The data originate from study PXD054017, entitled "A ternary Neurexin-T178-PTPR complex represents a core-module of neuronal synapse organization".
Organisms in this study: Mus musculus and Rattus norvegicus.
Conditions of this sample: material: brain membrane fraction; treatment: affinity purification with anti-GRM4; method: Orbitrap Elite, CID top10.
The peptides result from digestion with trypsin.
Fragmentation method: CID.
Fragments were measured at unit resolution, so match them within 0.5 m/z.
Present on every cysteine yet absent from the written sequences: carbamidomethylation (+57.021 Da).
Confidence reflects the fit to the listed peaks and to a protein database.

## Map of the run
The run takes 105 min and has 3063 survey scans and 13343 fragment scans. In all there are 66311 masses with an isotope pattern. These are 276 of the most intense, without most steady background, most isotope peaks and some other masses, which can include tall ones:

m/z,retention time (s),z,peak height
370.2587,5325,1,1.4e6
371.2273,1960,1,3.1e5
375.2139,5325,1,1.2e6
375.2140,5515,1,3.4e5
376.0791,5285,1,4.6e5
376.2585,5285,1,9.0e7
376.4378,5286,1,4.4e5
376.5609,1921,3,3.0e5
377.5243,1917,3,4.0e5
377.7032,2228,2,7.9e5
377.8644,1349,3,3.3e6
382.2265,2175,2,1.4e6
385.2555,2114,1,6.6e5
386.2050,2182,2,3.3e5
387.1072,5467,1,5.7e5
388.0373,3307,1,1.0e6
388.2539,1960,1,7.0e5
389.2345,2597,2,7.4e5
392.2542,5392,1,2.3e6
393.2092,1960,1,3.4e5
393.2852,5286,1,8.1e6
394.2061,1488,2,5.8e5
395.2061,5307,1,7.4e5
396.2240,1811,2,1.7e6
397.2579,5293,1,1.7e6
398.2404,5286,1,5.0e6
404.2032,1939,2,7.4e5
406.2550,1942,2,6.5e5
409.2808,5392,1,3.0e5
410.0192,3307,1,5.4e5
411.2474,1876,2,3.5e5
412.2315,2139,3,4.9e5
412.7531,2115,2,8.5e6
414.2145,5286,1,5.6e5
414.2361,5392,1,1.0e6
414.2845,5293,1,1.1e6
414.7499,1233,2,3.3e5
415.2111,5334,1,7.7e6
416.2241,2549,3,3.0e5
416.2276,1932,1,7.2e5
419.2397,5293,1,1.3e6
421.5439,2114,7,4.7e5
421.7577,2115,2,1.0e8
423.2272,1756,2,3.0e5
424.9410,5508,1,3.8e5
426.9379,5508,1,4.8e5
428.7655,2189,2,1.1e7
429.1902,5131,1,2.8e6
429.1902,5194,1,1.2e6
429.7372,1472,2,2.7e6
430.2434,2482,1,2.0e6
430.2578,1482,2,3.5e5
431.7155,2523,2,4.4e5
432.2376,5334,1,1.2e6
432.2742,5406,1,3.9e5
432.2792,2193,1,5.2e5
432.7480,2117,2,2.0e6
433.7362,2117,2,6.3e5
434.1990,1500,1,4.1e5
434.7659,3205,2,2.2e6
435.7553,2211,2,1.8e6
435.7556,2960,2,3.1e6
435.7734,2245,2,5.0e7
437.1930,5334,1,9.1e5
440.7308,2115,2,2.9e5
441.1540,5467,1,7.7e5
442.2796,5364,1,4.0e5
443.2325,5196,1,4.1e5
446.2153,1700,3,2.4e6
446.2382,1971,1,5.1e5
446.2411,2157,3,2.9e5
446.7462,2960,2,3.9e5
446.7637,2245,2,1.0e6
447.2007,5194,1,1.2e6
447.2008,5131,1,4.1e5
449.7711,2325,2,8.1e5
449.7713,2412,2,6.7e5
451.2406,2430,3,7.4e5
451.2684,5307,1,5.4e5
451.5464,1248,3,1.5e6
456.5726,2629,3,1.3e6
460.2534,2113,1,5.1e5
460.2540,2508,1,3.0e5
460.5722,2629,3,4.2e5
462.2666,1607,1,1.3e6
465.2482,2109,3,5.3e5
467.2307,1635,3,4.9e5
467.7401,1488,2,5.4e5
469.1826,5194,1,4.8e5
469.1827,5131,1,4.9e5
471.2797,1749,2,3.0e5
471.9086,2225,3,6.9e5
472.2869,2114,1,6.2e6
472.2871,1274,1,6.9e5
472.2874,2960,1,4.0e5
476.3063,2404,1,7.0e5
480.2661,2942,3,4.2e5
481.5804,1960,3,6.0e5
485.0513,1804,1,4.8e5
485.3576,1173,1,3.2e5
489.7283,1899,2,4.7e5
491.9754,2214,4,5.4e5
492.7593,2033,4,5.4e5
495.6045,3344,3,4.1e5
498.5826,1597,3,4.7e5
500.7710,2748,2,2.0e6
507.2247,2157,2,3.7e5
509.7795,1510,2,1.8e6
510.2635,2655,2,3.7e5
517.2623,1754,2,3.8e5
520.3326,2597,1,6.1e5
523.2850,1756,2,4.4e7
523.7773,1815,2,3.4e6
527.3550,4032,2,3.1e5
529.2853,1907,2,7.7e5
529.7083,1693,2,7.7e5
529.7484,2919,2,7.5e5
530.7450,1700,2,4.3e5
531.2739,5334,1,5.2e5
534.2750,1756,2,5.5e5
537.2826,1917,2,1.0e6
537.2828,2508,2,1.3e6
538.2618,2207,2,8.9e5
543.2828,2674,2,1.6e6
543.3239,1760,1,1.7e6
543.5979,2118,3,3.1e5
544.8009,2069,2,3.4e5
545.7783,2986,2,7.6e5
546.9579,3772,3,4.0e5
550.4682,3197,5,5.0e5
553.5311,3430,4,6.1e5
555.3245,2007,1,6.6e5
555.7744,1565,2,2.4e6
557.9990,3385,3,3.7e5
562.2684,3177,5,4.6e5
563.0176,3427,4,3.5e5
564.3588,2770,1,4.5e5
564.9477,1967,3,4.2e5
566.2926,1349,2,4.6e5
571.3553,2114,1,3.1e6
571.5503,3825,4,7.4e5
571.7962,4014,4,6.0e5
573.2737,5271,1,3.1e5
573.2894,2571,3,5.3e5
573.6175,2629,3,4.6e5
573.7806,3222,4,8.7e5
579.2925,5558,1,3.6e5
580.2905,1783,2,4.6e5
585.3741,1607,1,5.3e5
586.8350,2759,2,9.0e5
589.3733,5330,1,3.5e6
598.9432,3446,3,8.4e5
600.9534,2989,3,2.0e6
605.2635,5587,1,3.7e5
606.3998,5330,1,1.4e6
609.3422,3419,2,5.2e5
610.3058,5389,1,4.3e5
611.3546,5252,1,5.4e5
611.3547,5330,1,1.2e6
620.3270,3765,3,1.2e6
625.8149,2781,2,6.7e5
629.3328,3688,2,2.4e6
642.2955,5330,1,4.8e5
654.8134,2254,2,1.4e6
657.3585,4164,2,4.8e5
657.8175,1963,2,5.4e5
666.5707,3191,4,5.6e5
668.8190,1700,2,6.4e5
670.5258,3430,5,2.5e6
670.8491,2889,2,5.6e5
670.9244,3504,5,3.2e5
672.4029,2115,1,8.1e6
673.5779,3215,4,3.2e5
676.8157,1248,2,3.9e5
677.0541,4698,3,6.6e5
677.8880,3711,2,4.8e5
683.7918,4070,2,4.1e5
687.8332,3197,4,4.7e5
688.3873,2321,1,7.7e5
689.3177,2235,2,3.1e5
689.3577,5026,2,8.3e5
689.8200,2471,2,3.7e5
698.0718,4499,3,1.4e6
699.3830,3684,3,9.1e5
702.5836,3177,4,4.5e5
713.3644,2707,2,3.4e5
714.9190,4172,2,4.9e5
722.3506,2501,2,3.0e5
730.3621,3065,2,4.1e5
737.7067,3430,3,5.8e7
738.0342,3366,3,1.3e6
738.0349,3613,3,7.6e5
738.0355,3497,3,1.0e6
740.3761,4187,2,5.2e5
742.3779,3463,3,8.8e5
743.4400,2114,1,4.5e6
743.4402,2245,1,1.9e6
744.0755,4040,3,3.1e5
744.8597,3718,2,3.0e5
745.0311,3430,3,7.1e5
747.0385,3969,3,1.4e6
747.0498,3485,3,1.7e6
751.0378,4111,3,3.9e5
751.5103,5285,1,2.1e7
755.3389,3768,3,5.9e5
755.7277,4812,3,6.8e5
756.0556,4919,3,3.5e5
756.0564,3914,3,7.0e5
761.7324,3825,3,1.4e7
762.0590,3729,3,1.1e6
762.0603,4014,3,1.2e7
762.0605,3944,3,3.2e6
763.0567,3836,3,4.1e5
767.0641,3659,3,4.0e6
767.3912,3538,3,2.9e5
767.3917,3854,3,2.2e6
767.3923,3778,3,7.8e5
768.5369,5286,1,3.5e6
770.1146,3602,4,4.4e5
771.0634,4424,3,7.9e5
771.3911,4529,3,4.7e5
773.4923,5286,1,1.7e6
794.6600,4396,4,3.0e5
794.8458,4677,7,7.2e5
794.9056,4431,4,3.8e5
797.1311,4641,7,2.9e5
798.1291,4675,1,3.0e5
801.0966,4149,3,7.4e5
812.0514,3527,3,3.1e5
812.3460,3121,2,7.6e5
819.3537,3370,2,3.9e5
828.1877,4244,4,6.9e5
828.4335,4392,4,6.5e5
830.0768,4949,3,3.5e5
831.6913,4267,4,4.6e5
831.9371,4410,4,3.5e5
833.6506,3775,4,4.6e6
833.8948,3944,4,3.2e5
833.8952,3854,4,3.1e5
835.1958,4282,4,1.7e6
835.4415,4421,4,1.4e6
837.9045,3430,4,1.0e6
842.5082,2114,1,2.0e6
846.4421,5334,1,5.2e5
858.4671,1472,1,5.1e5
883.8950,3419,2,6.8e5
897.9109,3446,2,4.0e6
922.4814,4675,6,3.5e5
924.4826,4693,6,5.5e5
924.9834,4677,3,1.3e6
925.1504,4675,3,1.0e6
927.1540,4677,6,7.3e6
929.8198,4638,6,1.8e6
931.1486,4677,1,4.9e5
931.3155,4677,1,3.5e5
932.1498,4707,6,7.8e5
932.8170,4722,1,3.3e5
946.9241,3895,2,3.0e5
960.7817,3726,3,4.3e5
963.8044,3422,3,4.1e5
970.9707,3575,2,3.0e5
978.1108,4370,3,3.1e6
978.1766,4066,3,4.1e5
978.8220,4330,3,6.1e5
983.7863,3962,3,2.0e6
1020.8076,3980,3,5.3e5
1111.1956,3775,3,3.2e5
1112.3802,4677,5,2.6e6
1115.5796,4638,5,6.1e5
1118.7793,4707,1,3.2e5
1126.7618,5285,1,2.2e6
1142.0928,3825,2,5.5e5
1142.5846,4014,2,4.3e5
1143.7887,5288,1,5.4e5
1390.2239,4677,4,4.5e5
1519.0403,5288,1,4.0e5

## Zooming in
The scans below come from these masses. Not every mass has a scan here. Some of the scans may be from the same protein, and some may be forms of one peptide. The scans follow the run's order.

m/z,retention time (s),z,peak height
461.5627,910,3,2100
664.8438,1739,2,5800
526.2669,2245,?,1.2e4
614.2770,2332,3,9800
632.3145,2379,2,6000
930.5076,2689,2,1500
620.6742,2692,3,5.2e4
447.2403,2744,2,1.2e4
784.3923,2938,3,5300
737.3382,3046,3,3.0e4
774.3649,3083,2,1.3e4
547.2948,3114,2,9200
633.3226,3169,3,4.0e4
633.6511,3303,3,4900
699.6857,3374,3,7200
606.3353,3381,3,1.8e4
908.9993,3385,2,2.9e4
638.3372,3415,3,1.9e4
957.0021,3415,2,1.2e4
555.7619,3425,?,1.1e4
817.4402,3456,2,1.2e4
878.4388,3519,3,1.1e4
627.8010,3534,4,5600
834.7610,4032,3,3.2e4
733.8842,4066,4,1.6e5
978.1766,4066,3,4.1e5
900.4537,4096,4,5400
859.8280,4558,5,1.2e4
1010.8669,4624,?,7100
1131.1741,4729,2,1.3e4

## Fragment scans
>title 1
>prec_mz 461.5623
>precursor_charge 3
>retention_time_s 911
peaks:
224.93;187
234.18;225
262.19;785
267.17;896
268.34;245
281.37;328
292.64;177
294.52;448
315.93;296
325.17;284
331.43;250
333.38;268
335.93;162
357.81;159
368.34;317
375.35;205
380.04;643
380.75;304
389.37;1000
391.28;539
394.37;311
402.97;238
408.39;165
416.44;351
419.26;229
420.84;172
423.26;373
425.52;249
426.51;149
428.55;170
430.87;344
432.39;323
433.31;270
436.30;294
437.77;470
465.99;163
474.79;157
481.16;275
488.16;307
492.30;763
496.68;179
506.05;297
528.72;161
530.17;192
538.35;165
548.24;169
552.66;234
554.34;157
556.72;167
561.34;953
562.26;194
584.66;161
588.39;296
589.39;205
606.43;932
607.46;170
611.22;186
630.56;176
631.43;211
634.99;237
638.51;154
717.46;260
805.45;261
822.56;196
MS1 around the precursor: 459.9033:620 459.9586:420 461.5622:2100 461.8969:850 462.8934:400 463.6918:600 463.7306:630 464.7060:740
Possible peptides:
1. HRGPLSENTESR | 0.99
Assigned peaks:
ion	m/z
b4^2	224.93
y2	262.19
b5^2	281.37
y6^2	368.34
b7^2	389.37
y3	391.28
y4	492.30
b5 or b10^2	561.34
y5	606.43
y5 isotope	607.46

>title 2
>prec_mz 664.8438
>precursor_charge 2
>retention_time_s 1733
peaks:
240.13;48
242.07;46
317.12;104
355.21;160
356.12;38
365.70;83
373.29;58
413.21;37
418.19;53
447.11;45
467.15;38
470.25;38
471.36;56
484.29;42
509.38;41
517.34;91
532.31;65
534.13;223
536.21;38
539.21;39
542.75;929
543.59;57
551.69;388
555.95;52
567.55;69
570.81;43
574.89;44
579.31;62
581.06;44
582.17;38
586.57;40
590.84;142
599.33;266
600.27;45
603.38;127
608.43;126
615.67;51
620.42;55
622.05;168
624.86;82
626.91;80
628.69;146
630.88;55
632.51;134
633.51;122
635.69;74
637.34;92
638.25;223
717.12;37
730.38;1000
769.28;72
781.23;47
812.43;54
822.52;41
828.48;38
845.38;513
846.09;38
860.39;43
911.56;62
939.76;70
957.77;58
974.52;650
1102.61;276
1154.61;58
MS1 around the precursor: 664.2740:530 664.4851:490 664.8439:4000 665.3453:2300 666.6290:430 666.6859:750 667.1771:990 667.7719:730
Possible peptides:
1. ILQEDPTNTAAR | 0.99
Assigned peaks:
ion	m/z
y3	317.12
b3	355.21
b3 isotope	356.12
y7^2	365.70
y4	418.19
b4	484.29
y5	532.31
y10-H2O^2	542.75
y10^2	551.69
b5	599.33
b5 isotope	600.27
y11^2	608.43
y7	730.38
y8-NH3	828.48
y8	845.38
b8	911.56
y9	974.52
y10	1102.61
b11	1154.61

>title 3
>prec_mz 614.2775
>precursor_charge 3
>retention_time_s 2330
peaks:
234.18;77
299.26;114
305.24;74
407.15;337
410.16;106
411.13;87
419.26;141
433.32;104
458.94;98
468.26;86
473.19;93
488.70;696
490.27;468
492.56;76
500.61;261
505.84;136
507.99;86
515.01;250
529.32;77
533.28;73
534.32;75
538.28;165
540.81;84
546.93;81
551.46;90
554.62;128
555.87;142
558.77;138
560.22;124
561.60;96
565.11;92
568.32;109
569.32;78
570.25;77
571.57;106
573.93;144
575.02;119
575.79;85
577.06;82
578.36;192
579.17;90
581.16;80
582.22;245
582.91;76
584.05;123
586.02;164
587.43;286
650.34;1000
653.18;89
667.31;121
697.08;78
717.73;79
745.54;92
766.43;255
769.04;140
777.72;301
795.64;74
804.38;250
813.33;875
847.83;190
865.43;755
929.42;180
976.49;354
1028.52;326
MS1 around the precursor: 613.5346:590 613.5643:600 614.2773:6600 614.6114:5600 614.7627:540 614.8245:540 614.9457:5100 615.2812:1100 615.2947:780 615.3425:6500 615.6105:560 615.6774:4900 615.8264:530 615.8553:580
Possible peptides:
1. VEHDDLGVYYCGQASK | 0.99
Assigned peaks:
ion	m/z
y2	234.18
y3	305.24
y7^2	407.15
y4	433.32
y8^2	488.70
y5	490.27
b9-H2O^2	505.84
b9^2	515.01
y9-H2O^2	529.32
y9^2	538.28
a5	568.32
b10-H2O^2	587.43
y6	650.34
b11-H2O^2	667.31
b7	766.43
b13^2	769.04
b14^2	804.38
y7	813.33
b15^2	847.83
b8	865.43
y8	976.49
b9	1028.52

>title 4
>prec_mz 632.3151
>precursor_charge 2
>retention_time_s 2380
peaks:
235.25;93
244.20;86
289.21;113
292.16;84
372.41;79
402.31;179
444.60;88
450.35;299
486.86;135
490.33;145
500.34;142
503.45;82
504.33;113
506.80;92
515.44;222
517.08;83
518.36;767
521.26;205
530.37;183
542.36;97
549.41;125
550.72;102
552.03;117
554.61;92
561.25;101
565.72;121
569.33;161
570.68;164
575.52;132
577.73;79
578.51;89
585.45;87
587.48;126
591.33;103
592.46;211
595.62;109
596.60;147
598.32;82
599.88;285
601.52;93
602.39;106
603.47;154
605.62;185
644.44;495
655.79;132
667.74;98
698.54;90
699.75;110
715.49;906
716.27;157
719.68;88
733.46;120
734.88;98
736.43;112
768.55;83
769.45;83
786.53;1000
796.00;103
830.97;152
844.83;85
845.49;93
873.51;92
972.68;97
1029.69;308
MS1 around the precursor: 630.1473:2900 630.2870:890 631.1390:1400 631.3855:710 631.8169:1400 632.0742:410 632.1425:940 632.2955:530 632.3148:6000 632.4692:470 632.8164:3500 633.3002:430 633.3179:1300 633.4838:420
Possible peptides:
1. YAGWAANQINR | 0.99
Assigned peaks:
ion	m/z
b2	235.25
y2	289.21
b3	292.16
y3	402.31
a4	450.35
y8^2	486.86
y9^2	515.44
y4	530.37
b5	549.41
b6-H2O	602.39
y5	644.44
y6	715.49
y7-NH3	769.45
y7	786.53
b8-NH3	845.49
y8	972.68
y9	1029.69

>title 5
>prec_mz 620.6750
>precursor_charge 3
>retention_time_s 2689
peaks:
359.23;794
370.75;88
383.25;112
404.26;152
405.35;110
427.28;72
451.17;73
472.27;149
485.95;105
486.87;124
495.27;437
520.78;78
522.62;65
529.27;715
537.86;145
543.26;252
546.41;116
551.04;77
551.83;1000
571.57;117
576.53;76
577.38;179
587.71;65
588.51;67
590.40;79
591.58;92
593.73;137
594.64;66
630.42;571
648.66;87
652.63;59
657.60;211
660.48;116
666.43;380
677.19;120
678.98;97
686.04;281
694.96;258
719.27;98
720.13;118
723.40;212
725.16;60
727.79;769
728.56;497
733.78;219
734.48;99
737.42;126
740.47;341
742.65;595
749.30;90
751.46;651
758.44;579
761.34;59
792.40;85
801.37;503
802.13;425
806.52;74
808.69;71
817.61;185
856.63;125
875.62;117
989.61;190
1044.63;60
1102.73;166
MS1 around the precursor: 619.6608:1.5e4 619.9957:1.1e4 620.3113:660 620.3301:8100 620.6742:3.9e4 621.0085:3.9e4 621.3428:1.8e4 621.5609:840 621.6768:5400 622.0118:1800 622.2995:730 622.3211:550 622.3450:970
Possible peptides:
1. RLIYNTNNLQTGIPSR | 0.99
Assigned peaks:
ion	m/z
y3	359.23
b3	383.25
y8-H2O^2	427.28
y4	472.27
b8^2	495.27
y5	529.27
b4	546.41
b9^2	551.83
y6	630.42
b11-H2O^2 or y12^2	657.60
b5	660.48
b11^2	666.43
b12-H2O^2	686.04
b12^2	694.96
y7-H2O	740.47
b13-H2O^2	742.65
b13^2	751.46
y7	758.44
b6	761.34
b7	875.62
b8	989.61
b9	1102.73

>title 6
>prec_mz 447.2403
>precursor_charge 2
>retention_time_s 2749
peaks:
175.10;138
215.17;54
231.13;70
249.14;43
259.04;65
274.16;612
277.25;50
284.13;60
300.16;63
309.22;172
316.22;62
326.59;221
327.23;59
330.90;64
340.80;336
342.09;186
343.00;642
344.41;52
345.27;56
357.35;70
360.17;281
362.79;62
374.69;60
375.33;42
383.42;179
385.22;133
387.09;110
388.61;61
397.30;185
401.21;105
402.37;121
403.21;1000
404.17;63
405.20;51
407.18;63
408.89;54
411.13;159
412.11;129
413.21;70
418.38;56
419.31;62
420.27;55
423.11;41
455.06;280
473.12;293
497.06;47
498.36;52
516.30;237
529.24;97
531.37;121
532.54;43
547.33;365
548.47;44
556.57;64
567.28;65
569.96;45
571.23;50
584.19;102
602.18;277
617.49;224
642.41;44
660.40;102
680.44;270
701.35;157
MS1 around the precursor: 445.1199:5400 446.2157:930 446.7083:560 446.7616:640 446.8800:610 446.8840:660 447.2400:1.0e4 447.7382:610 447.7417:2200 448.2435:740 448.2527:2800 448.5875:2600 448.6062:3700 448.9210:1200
Possible peptides:
1. EFTLEVR | 0.95
Assigned peaks:
ion	m/z
y1	175.10
a2	249.14
b2-H2O	259.04
y2	274.16
y5^2	309.22
b3-H2O	360.17
y3-H2O	385.22
y3	403.21
y3 isotope	404.17
y4-H2O	498.36
y4	516.30
b5-H2O	602.18
y5	617.49
b6-H2O	701.35

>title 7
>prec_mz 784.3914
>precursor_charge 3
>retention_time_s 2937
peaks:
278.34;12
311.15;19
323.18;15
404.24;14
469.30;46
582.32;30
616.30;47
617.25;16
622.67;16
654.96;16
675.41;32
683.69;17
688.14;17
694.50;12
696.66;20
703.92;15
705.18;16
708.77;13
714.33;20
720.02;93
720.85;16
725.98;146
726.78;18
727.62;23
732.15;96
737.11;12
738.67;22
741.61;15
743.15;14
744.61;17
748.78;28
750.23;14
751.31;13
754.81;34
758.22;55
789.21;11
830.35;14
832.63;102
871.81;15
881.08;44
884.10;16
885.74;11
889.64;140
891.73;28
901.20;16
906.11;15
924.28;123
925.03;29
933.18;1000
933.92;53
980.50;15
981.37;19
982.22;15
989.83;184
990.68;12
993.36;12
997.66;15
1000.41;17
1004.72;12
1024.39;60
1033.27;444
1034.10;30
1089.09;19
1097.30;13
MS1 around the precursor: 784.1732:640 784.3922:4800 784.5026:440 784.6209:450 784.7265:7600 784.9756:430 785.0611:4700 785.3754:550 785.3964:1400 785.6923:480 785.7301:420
Possible peptides:
1. ASQSISNSLNWYQQKPDGTVK | 0.99
Assigned peaks:
ion	m/z
b5-H2O	469.30
y10^2	582.32
y6	616.30
y6 isotope	617.25
y11^2	675.41
b8-NH3	758.22
y14^2	832.63
y15^2	889.64
y16-H2O^2 or y16-NH3^2	924.28
y16^2	933.18
y17^2	989.83
y18^2	1033.27

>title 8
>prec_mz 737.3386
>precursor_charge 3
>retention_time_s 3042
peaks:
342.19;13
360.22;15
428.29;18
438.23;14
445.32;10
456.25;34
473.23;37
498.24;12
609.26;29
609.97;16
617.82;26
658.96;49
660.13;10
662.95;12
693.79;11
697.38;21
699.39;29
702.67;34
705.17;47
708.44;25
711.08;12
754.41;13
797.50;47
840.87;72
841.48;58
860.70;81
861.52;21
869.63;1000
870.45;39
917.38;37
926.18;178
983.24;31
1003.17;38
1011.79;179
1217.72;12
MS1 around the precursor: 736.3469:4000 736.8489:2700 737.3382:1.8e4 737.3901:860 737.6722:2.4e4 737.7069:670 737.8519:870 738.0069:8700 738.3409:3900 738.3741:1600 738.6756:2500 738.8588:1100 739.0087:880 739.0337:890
Possible peptides:
1. STGNIGSNYVNWYQQHEGR | 0.99
Assigned peaks:
ion	m/z
b5-NH3	456.25
b5	473.23
y15^3	617.82
y10^2	658.96
y18^3	708.44
y12^2	797.50
y13^2	840.87
y14-H2O^2	860.70
y14^2	869.63
y7	917.38
y15^2	926.18
y16^2	983.24
y17^2	1011.79

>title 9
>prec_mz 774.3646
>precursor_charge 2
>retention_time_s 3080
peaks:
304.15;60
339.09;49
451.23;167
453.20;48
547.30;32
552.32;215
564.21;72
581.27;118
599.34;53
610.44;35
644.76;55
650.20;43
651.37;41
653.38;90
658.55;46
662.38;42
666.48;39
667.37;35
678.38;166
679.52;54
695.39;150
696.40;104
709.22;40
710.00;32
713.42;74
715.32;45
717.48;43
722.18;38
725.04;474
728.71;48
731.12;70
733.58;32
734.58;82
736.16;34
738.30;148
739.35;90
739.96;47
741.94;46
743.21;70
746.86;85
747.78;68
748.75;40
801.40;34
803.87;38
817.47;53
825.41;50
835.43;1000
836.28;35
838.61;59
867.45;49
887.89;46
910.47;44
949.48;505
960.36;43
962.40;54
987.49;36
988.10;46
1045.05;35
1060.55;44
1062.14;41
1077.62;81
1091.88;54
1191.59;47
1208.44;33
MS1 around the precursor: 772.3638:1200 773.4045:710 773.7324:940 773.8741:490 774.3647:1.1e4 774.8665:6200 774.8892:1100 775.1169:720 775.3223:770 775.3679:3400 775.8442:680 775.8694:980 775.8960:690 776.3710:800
Possible peptides:
1. ELNNQNPWTFER | 0.99
Assigned peaks:
ion	m/z
y2	304.15
b3-H2O	339.09
y3	451.23
b4-H2O	453.20
y4	552.32
b5-H2O	581.27
b5	599.34
y10^2	653.38
b6-H2O	695.39
b6	713.42
y5	738.30
y5 isotope	739.35
y6-H2O	817.47
y6	835.43
y6 isotope	836.28
y7	949.48
y8-NH3	1060.55
y8	1077.62
y9	1191.59

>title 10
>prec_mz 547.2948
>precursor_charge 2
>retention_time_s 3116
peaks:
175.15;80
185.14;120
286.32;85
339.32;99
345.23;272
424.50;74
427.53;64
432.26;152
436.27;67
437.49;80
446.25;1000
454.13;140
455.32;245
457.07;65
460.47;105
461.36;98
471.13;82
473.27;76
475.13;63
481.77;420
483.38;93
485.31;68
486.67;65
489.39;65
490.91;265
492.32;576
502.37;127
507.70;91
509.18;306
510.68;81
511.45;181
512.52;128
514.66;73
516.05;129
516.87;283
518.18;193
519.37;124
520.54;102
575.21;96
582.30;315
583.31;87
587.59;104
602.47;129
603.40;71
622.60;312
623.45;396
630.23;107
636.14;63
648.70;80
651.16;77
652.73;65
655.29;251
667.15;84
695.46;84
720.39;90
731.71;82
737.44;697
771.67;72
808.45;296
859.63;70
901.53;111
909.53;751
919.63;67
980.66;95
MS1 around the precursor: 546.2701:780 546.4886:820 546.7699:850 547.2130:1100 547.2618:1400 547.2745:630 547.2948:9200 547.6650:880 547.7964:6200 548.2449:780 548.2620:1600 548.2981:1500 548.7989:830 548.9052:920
Possible peptides:
1. IATANMFGIR | 0.99
Assigned peaks:
ion	m/z
y1	175.15
b2	185.14
b3	286.32
b4-H2O	339.32
y3	345.23
y8-H2O^2	446.25
y8^2	455.32
y9-H2O^2	481.77
y9^2	490.91
y4	492.32
b6	602.47
y5	623.45
y6-NH3	720.39
y6	737.44
y7	808.45
b9-H2O	901.53
y8	909.53
b9	919.63
y9	980.66

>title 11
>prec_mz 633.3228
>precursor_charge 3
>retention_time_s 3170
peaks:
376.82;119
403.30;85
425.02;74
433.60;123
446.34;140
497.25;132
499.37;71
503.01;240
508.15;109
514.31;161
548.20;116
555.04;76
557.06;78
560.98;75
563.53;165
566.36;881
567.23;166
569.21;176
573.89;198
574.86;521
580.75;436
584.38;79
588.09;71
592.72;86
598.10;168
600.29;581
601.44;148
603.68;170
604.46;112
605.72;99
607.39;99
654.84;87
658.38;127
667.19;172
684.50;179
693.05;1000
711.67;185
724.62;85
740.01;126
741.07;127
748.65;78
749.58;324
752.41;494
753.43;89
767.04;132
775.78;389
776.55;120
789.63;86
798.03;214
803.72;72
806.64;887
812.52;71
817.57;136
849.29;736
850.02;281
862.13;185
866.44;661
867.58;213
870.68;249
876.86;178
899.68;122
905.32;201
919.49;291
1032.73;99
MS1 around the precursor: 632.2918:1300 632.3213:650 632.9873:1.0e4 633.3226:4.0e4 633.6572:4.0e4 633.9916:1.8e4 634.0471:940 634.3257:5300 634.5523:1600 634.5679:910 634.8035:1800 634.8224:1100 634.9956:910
Possible peptides:
1. ASQNINKYLNWYQQK | 0.99
Assigned peaks:
ion	m/z
y5^2	376.82
y3	403.30
b5-NH3	497.25
b5	514.31
y4	566.36
y4 isotope	567.23
b10^2	573.89
y13^3	580.75
b11^2	667.19
y10^2	693.05
b12^2	748.65
y11^2	749.58
y5	752.41
y5 isotope	753.43
y12^2	806.64
b13^2	812.52
y6	866.44
y6 isotope	867.58
y13^2	870.68
b8	919.49
b9	1032.73

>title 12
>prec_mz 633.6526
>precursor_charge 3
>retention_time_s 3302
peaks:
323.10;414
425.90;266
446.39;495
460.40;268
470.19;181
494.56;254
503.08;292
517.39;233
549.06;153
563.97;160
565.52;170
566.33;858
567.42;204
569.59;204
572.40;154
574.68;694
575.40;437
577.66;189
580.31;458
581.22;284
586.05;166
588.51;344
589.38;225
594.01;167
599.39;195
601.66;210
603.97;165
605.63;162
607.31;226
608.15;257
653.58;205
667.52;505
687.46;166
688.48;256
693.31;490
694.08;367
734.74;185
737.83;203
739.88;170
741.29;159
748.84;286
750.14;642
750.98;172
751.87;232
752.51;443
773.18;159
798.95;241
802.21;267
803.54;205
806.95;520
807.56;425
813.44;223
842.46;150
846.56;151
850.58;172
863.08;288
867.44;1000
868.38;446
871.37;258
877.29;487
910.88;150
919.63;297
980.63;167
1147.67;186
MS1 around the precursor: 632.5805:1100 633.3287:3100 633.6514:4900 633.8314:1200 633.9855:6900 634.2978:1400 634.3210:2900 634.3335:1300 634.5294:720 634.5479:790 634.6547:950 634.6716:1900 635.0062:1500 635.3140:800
Against scan 11, this peptide measures about 0.99 Da heavier. Shared peaks include that scan's b8, b11^2, b12^2, y4, y5, y10^2 and y12^2.
Possible peptides:
1. ASQNINKYLN[Deamidated]WYQQK | 0.98
Assigned peaks:
ion	m/z
b8^2	460.40
b10-H2O^2	565.52
y4	566.33
y4 isotope	567.42
y8^2	572.40
b10^2	574.68
b11^2	667.52
y10^2	693.31
b12^2	748.84
y11^2	750.14
y5	752.51
y12^2	806.95
y6	867.44
y6 isotope	868.38
y13^2	871.37
b14^2	877.29
b8	919.63
y7	980.63
b10	1147.67

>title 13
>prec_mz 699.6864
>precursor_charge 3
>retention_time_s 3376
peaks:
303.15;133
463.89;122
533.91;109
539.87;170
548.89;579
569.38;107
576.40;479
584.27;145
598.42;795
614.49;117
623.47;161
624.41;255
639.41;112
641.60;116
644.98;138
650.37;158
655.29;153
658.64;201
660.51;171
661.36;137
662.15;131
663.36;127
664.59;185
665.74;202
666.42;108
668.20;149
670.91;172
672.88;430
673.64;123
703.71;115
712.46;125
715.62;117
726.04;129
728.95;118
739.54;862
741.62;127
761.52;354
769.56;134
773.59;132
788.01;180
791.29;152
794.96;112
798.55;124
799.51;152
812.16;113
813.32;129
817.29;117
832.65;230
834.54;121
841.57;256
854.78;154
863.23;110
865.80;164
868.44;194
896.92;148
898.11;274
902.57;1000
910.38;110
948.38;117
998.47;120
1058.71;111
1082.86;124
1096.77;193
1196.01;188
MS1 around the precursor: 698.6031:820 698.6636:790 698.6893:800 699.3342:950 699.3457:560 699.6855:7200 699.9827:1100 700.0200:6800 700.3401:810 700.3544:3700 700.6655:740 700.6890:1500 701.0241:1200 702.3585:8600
Possible peptides:
1. ISRVEPEDLGVYYCLQR | 0.99
Assigned peaks:
ion	m/z
b8^2	463.89
b10^2	548.89
y4	576.40
b11^2	598.42
y5	739.54
b13^2	761.52
b14^2	841.57
b15^2	898.11
y6	902.57
y8	1058.71
b10	1096.77

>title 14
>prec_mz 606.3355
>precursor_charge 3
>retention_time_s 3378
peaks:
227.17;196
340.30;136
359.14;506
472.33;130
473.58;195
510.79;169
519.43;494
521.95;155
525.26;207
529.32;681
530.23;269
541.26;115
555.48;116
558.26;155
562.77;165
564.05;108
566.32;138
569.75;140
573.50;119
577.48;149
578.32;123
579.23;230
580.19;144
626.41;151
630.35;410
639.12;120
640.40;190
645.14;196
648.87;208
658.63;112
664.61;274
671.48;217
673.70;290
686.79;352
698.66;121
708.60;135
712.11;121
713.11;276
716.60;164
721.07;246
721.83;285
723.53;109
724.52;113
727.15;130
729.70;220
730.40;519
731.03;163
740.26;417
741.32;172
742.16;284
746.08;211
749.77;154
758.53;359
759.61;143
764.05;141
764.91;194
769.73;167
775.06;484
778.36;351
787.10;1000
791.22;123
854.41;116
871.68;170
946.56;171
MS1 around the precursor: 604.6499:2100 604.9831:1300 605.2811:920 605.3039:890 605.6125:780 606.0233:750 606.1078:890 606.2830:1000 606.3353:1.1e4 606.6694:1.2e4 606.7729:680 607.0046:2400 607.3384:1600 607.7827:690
Possible peptides:
1. LLIYNTNNLQTGIPSR | 0.99
Assigned peaks:
ion	m/z
b2	227.17
b3	340.30
y3	359.14
y4	472.33
y5	529.32
y5 isotope	530.23
y6	630.35
b11^2	645.14
b12^2	673.70
y7	758.53
y7 isotope	759.61
b14^2	778.36
y8	871.68
b8	946.56

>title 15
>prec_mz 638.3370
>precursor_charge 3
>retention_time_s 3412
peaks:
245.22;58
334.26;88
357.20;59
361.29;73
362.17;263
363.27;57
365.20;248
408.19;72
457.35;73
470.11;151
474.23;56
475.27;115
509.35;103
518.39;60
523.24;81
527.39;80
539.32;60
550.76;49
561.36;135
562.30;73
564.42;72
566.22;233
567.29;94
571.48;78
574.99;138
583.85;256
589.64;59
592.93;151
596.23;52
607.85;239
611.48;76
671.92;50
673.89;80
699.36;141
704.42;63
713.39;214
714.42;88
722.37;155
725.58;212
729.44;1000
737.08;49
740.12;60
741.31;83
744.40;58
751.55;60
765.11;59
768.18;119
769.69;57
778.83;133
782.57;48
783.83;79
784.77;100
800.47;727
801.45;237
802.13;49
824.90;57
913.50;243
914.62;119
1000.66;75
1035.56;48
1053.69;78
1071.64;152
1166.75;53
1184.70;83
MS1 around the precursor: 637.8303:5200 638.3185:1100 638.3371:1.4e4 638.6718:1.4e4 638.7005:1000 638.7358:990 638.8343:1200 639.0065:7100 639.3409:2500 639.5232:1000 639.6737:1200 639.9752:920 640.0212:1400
Possible peptides:
1. DIQLTQSPSTLPASLGER | 0.99
Assigned peaks:
ion	m/z
b3	357.20
y3	361.29
y7^2	365.20
y4-NH3	457.35
y4	474.23
b10-H2O^2	527.39
y5	561.36
y11^2	564.42
b5	571.48
b11-H2O^2	583.85
b11^2	592.93
y12^2	607.85
y13^2	671.92
b6	699.36
y14-H2O^2	713.39
y14^2	722.37
y7	729.44
b15-H2O^2	768.18
y15^2	778.83
b10	1071.64
b11	1184.70

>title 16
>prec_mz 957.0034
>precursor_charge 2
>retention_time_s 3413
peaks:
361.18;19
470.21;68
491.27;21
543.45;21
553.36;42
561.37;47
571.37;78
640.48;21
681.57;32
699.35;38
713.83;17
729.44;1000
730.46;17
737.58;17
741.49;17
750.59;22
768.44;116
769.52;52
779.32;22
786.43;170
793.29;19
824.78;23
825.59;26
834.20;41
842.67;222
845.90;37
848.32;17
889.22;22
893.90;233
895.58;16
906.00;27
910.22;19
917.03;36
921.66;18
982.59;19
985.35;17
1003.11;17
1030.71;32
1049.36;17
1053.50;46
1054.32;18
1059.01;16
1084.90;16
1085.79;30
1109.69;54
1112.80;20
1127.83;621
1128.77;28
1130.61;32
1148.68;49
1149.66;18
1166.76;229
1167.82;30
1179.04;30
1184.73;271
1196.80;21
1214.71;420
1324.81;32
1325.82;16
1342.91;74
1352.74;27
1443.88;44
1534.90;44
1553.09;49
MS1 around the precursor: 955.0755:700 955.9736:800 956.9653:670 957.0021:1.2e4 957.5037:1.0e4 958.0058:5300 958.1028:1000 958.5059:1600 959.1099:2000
The same neutral mass as scan 15, at another charge and at about the same time. The peaks in common include that scan's b5, b6, b11, y5 and y7.
Possible peptides:
1. DIQLTQSPSTLPASLGER | 0.99
Assigned peaks:
ion	m/z
b4	470.21
b5-H2O	553.36
y5	561.37
b5	571.37
b6-H2O	681.57
b6	699.35
y7	729.44
y7 isotope	730.46
b7-H2O	768.44
b7	786.43
y8-NH3	825.59
y8	842.67
y10	1030.71
b10-H2O	1053.50
b10-H2O isotope	1054.32
y11-H2O	1109.69
y11	1127.83
y11 isotope	1128.77
b11-H2O	1166.76
b11-H2O isotope	1167.82
b11	1184.73
y12-H2O	1196.80
y12	1214.71
y13	1342.91
b13	1352.74
y14	1443.88
b15-H2O	1534.90
b15	1553.09

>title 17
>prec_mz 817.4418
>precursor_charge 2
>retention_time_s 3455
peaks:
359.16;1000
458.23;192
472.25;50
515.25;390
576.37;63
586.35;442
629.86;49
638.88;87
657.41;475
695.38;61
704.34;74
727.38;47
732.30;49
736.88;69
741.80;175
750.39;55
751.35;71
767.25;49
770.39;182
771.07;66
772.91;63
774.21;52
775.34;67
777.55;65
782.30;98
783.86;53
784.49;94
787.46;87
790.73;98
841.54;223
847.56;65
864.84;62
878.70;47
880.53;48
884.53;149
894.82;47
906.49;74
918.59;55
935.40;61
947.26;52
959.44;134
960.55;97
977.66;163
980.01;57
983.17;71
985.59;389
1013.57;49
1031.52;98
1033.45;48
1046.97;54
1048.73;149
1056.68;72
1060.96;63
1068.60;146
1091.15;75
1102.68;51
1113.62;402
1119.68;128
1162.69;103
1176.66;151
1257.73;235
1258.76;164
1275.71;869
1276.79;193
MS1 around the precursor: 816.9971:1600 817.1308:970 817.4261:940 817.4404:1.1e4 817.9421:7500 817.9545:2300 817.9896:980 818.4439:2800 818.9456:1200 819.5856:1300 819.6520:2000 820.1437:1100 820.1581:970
Possible peptides:
1. LMIYGATNLAAGVPSR | 0.99
Assigned peaks:
ion	m/z
y3	359.16
y4	458.23
y5	515.25
y6	586.35
y13^2	638.88
y7	657.41
y14^2	695.38
b7-H2O	732.30
b7	750.39
y8	770.39
b8-NH3	847.56
y9	884.53
b9-H2O	959.44
b9	977.66
y10	985.59
b10-NH3	1031.52
b10	1048.73
y11	1056.68
b11-NH3	1102.68
y12	1113.62
b11	1119.68
b12	1176.66
b13-H2O	1257.73
b13-H2O isotope	1258.76
b13	1275.71

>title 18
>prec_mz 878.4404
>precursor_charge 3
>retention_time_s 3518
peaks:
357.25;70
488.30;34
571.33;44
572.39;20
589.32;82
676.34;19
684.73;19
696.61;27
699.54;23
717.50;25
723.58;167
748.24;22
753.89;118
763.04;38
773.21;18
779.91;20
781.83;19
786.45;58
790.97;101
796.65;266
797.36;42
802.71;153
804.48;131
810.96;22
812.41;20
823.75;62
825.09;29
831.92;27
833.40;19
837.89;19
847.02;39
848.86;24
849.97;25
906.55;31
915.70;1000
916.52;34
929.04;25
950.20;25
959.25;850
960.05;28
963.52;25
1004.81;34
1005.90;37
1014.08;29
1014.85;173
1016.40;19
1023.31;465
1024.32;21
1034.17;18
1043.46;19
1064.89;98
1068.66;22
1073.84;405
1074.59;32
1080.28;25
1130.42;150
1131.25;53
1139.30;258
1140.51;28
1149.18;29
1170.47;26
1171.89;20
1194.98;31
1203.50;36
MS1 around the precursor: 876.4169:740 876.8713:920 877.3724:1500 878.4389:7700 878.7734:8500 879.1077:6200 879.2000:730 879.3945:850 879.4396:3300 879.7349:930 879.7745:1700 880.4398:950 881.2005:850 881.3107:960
Possible peptides:
1. DIQMTQSPSSLPASLGDRVTITCR | 0.90
Assigned peaks:
ion	m/z
b3	357.25
b4	488.30
b5-H2O	571.33
b5-H2O isotope	572.39
b5	589.32
b6	717.50
y13^2	723.58
y21-H2O^3	753.89
y14^2	779.91
b7-H2O	786.45
y22-H2O^3	796.65
y22^3	802.71
b7	804.48
y15^2	823.75
y17^2	915.70
y18^2	959.25
y19^2	1023.31
y20-H2O^2	1064.89
y20^2	1073.84
y21-H2O^2 or y21-NH3^2	1130.42
y21^2	1139.30

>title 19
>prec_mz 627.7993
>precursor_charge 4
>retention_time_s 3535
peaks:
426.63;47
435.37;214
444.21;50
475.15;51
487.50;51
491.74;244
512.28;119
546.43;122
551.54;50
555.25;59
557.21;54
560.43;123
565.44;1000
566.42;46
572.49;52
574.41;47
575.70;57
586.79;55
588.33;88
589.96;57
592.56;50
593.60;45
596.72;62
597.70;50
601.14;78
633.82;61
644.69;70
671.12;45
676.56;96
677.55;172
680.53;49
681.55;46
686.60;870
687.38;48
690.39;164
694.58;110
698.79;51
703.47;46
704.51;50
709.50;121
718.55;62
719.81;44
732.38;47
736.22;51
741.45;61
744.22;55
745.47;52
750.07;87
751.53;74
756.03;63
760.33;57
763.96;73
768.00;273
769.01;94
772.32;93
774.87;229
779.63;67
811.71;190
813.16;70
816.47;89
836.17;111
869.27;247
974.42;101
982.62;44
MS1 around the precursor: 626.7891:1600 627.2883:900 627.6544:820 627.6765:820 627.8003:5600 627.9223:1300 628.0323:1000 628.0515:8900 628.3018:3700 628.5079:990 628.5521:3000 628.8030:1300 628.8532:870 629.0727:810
Possible peptides:
1. ADAKQEEDSYEIFICHANVIR | 0.99
Assigned peaks:
ion	m/z
y7^2 or b8-H2O^2	435.37
y8^2	491.74
b10-H2O^2	560.43
y9^2	565.44
y5	572.49
y11-H2O^2	677.55
y11^2	686.60
b12^2	690.39
y6	709.50
y12^2	768.00
b7	772.32
y19^3	774.87
y13^2 or b14-H2O^2	811.71
b9	974.42
y8	982.62

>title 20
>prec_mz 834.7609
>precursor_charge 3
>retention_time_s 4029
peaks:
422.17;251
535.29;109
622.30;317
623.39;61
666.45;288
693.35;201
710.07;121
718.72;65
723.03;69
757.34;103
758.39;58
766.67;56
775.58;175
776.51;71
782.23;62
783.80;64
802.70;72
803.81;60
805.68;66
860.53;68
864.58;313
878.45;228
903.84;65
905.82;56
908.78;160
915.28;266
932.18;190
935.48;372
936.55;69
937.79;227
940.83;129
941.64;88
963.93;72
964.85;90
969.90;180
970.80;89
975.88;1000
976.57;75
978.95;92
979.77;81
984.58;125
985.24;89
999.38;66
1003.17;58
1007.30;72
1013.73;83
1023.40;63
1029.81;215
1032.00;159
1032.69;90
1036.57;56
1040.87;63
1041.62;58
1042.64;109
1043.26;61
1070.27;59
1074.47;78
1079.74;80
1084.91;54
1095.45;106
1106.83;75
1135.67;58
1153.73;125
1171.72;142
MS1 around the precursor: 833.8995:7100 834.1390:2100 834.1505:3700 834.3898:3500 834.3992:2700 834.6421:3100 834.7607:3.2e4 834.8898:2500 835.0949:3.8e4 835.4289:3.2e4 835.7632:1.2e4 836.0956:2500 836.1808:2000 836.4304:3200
Possible peptides:
1. DVVMTQTPVSLS[Dehydrated]VSLGGQVSISCR | 0.35
2. DVVMTQTPVSLSVS[Dehydrated]LGGQVSISCR | 0.35
3. DVVMTQTPVS[Dehydrated]LSVSLGGQVSISCR | 0.10
Localization is not certain.
Assigned peaks, taking the likeliest candidate:
ion	m/z
y3	422.17
y4	535.29
y5	622.30
y5 isotope	623.39
y13^2	666.45
y14^2	723.03
b7-H2O	757.34
y17^2	864.58
y18^2	915.28
b19-H2O^2	932.18
b20-H2O^2	975.88
y19^2	978.95
b20^2	984.58
y20^2	1029.81
y21^2	1095.45
b11	1171.72

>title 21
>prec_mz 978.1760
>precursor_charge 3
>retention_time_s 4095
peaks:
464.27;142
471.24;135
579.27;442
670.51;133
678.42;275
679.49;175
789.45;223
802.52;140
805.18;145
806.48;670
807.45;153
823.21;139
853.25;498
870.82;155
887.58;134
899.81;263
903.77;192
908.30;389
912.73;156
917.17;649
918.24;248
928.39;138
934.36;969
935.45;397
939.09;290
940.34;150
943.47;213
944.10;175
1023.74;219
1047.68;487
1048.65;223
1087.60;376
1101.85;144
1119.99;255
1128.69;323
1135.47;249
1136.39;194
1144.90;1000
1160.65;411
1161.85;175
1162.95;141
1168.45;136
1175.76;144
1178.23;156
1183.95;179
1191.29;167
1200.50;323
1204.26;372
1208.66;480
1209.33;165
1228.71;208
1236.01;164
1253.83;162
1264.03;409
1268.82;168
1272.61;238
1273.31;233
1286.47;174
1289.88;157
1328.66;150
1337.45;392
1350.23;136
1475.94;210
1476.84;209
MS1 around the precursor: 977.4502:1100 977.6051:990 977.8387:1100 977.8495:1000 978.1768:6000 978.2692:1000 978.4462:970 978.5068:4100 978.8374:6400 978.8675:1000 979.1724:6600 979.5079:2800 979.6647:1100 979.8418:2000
Possible peptides:
1. FLEQQNQVLQTKWELLQQVDTSTR | 0.90
Assigned peaks:
ion	m/z
y4	464.27
y5	579.27
y6	678.42
y7-NH3	789.45
y13^2	802.52
y7	806.48
y7 isotope	807.45
y14^2	853.25
y15^2	917.17
y8	934.36
y8 isotope	935.45
b15^2	943.47
y9	1047.68
y9 isotope	1048.65
y10	1160.65
y10 isotope	1161.85
b10	1228.71
y21^2 or y11-NH3	1272.61

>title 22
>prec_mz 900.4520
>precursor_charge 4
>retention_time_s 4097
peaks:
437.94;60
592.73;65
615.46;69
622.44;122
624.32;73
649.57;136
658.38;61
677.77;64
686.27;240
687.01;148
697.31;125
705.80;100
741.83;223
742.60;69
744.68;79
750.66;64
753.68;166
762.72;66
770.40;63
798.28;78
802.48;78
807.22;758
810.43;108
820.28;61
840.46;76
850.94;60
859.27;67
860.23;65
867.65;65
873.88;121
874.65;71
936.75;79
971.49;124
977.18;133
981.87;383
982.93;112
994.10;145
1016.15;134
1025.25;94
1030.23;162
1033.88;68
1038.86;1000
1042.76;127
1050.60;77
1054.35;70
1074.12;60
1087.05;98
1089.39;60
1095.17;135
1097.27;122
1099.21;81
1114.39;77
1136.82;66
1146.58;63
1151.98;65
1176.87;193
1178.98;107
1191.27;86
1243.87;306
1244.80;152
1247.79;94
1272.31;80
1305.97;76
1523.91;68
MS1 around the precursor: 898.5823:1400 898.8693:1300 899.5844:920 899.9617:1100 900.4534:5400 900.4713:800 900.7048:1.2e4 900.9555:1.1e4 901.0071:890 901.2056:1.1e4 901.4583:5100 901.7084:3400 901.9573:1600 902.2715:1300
Possible peptides:
1. SSQSFVHSDGNTYLNWYLQKPGQSPQLLIYK | 0.99
Assigned peaks:
ion	m/z
y7^2	437.94
y11^2	622.44
b12^2	624.32
y5	649.57
b13^2	705.80
y13^2	750.66
y14^2	807.22
b15-H2O^2	810.43
y16^2	981.87
b17^2	994.10
y17^2	1038.86
b18^2	1050.60
y18^2	1095.17
b29^3	1097.27
y19^2	1176.87
b20^2	1178.98
y11	1243.87
y11 isotope	1244.80

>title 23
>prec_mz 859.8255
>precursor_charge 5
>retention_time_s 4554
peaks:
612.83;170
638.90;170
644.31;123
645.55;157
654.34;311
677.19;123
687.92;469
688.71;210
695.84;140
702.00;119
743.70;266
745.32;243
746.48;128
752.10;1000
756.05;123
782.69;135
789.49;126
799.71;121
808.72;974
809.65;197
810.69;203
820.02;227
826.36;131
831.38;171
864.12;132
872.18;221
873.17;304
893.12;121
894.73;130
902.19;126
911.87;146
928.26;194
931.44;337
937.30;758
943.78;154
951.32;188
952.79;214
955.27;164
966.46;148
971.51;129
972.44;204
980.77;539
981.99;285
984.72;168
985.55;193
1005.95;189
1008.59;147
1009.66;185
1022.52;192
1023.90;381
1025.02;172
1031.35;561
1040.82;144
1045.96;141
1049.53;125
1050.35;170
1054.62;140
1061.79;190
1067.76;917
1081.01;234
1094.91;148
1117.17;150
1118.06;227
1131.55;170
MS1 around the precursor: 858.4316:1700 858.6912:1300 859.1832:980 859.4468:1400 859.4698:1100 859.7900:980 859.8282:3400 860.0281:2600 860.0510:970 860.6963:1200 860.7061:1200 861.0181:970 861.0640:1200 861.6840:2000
Possible peptides:
1. EVEQWFATQTEELN[Deamidated]KQVVSSSEQLQSCQAEIIELRR isolated at M+1 | 0.55
2. EVEQWFATQ[Deamidated]TEELNKQVVSSSEQLQSCQAEIIELRR isolated at M+1 | 0.15
3. EVEQWFATQTEELNKQ[Deamidated]VVSSSEQLQSCQAEIIELRR isolated at M+1 | 0.10
4. EVEQ[Deamidated]WFATQTEELNKQVVSSSEQLQSCQAEIIELRR isolated at M+1 | 0.05
Assigned peaks, taking the likeliest candidate:
ion	m/z
y11^2	687.92
y12^2	752.10
y13^2	808.72
y16^2	980.77
b17^2	1031.35
y18^2	1067.76
b18^2	1081.01
y19^2	1117.17

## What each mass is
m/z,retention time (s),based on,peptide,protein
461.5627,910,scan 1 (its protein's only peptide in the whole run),HRGPLSENTESR,Mrps9 (rests on one peptide)
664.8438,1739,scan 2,ILQEDPTNTAAR,Emc2
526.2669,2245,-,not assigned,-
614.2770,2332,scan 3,VEHDDLGVYYCGQASK,Ig-like domain-containing protein (A0ABK0LDV7)
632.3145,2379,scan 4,YAGWAANQINR,Emc2
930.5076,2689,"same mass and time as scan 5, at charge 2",RLIYNTNNLQTGIPSR,Ig-like domain-containing protein (A0ABK0LJ33)
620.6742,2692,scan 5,RLIYNTNNLQTGIPSR,Ig-like domain-containing protein (A0ABK0LJ33)
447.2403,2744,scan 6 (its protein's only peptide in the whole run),EFTLEVR,Mrps26 (rests on one peptide)
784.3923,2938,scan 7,ASQSISNSLNWYQQKPDGTVK,Ig-like domain-containing protein (A0ABK0LI92)
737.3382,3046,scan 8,STGNIGSNYVNWYQQHEGR,Ig-like domain-containing protein (A0A8I6A3F2)
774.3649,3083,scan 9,ELNNQNPWTFER,Mrpl16
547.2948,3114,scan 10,IATANMFGIR,Mrpl16
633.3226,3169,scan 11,ASQNINKYLNWYQQK,Ig-like domain-containing protein (A0ABK0LJ33)
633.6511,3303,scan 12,ASQNINKYLN[Deamidated]WYQQK,Ig-like domain-containing protein (A0ABK0LJ33)
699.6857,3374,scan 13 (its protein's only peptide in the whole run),ISRVEPEDLGVYYCLQR,Ig-like domain-containing protein (A0ABK0LYH9) (rests on one peptide)
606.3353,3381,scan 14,LLIYNTNNLQTGIPSR,a variant or close relative of Ig-like domain-containing protein (A0ABK0LJ33)
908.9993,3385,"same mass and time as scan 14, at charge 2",LLIYNTNNLQTGIPSR,a variant or close relative of Ig-like domain-containing protein (A0ABK0LJ33)
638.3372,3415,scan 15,DIQLTQSPSTLPASLGER,Ig-like domain-containing protein (A0ABK0LI92)
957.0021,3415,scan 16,DIQLTQSPSTLPASLGER,Ig-like domain-containing protein (A0ABK0LI92)
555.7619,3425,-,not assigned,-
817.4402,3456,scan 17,LMIYGATNLAAGVPSR,RCG64255 (A6KF54)
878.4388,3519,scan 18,DIQMTQSPSSLPASLGDRVTITCR,RCG64255 (A6KF54)
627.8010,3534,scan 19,ADAKQEEDSYEIFICHANVIR,Pgam5
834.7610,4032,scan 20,DVVMTQTPVSLS[Dehydrated]VSLGGQVSISCR (site uncertain),Ig-like domain-containing protein (A0ABK0LDV7)
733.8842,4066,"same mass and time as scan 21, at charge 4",FLEQQNQVLQTKWELLQQVDTSTR,"KRT1 of Homo sapiens (or a close relative), a contaminant"
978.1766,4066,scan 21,FLEQQNQVLQTKWELLQQVDTSTR,"KRT1 of Homo sapiens (or a close relative), a contaminant"
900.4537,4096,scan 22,SSQSFVHSDGNTYLNWYLQKPGQSPQLLIYK,Ig-like domain-containing protein (A0ABK0LDV7)
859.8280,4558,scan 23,EVEQWFATQTEELN[Deamidated]KQVVSSSEQLQSCQAEIIELRR isolated at M+1 (uncertain),-
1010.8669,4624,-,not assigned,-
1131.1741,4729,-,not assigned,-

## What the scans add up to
- Scans 2 and 4: 2 peptides of ER membrane protein complex subunit 2 (Emc2, B0BNG0, Rattus norvegicus). These scans cover residues 113-124 and 256-266 of its 297 residues.
- Scans 3, 20 and 22: 3 peptides of Ig-like domain-containing protein (A0ABK0LDV7, Rattus norvegicus). These scans cover residues 1-55 and 83-98 of its 130 residues.
- Scans 5, 11, 12 and 14: 3 peptides of Ig-like domain-containing protein (A0ABK0LJ33, Rattus norvegicus) or of its close relatives.
- Scans 7, 15 and 16: 2 peptides of Ig-like domain-containing protein (A0ABK0LI92, Rattus norvegicus). These scans cover residues 15-32 and 39-59 of its 113 residues.
- Scans 9 and 10: 2 peptides of Large ribosomal subunit protein uL16m (Mrpl16, Q5M818, Rattus norvegicus). These scans cover residues 206-227 of its 251 residues.
- Scans 17 and 18: 2 peptides of RCG64255 (rCG_64255, A6KF54, Rattus norvegicus). These scans cover residues 23-46 and 68-83 of its 119 residues.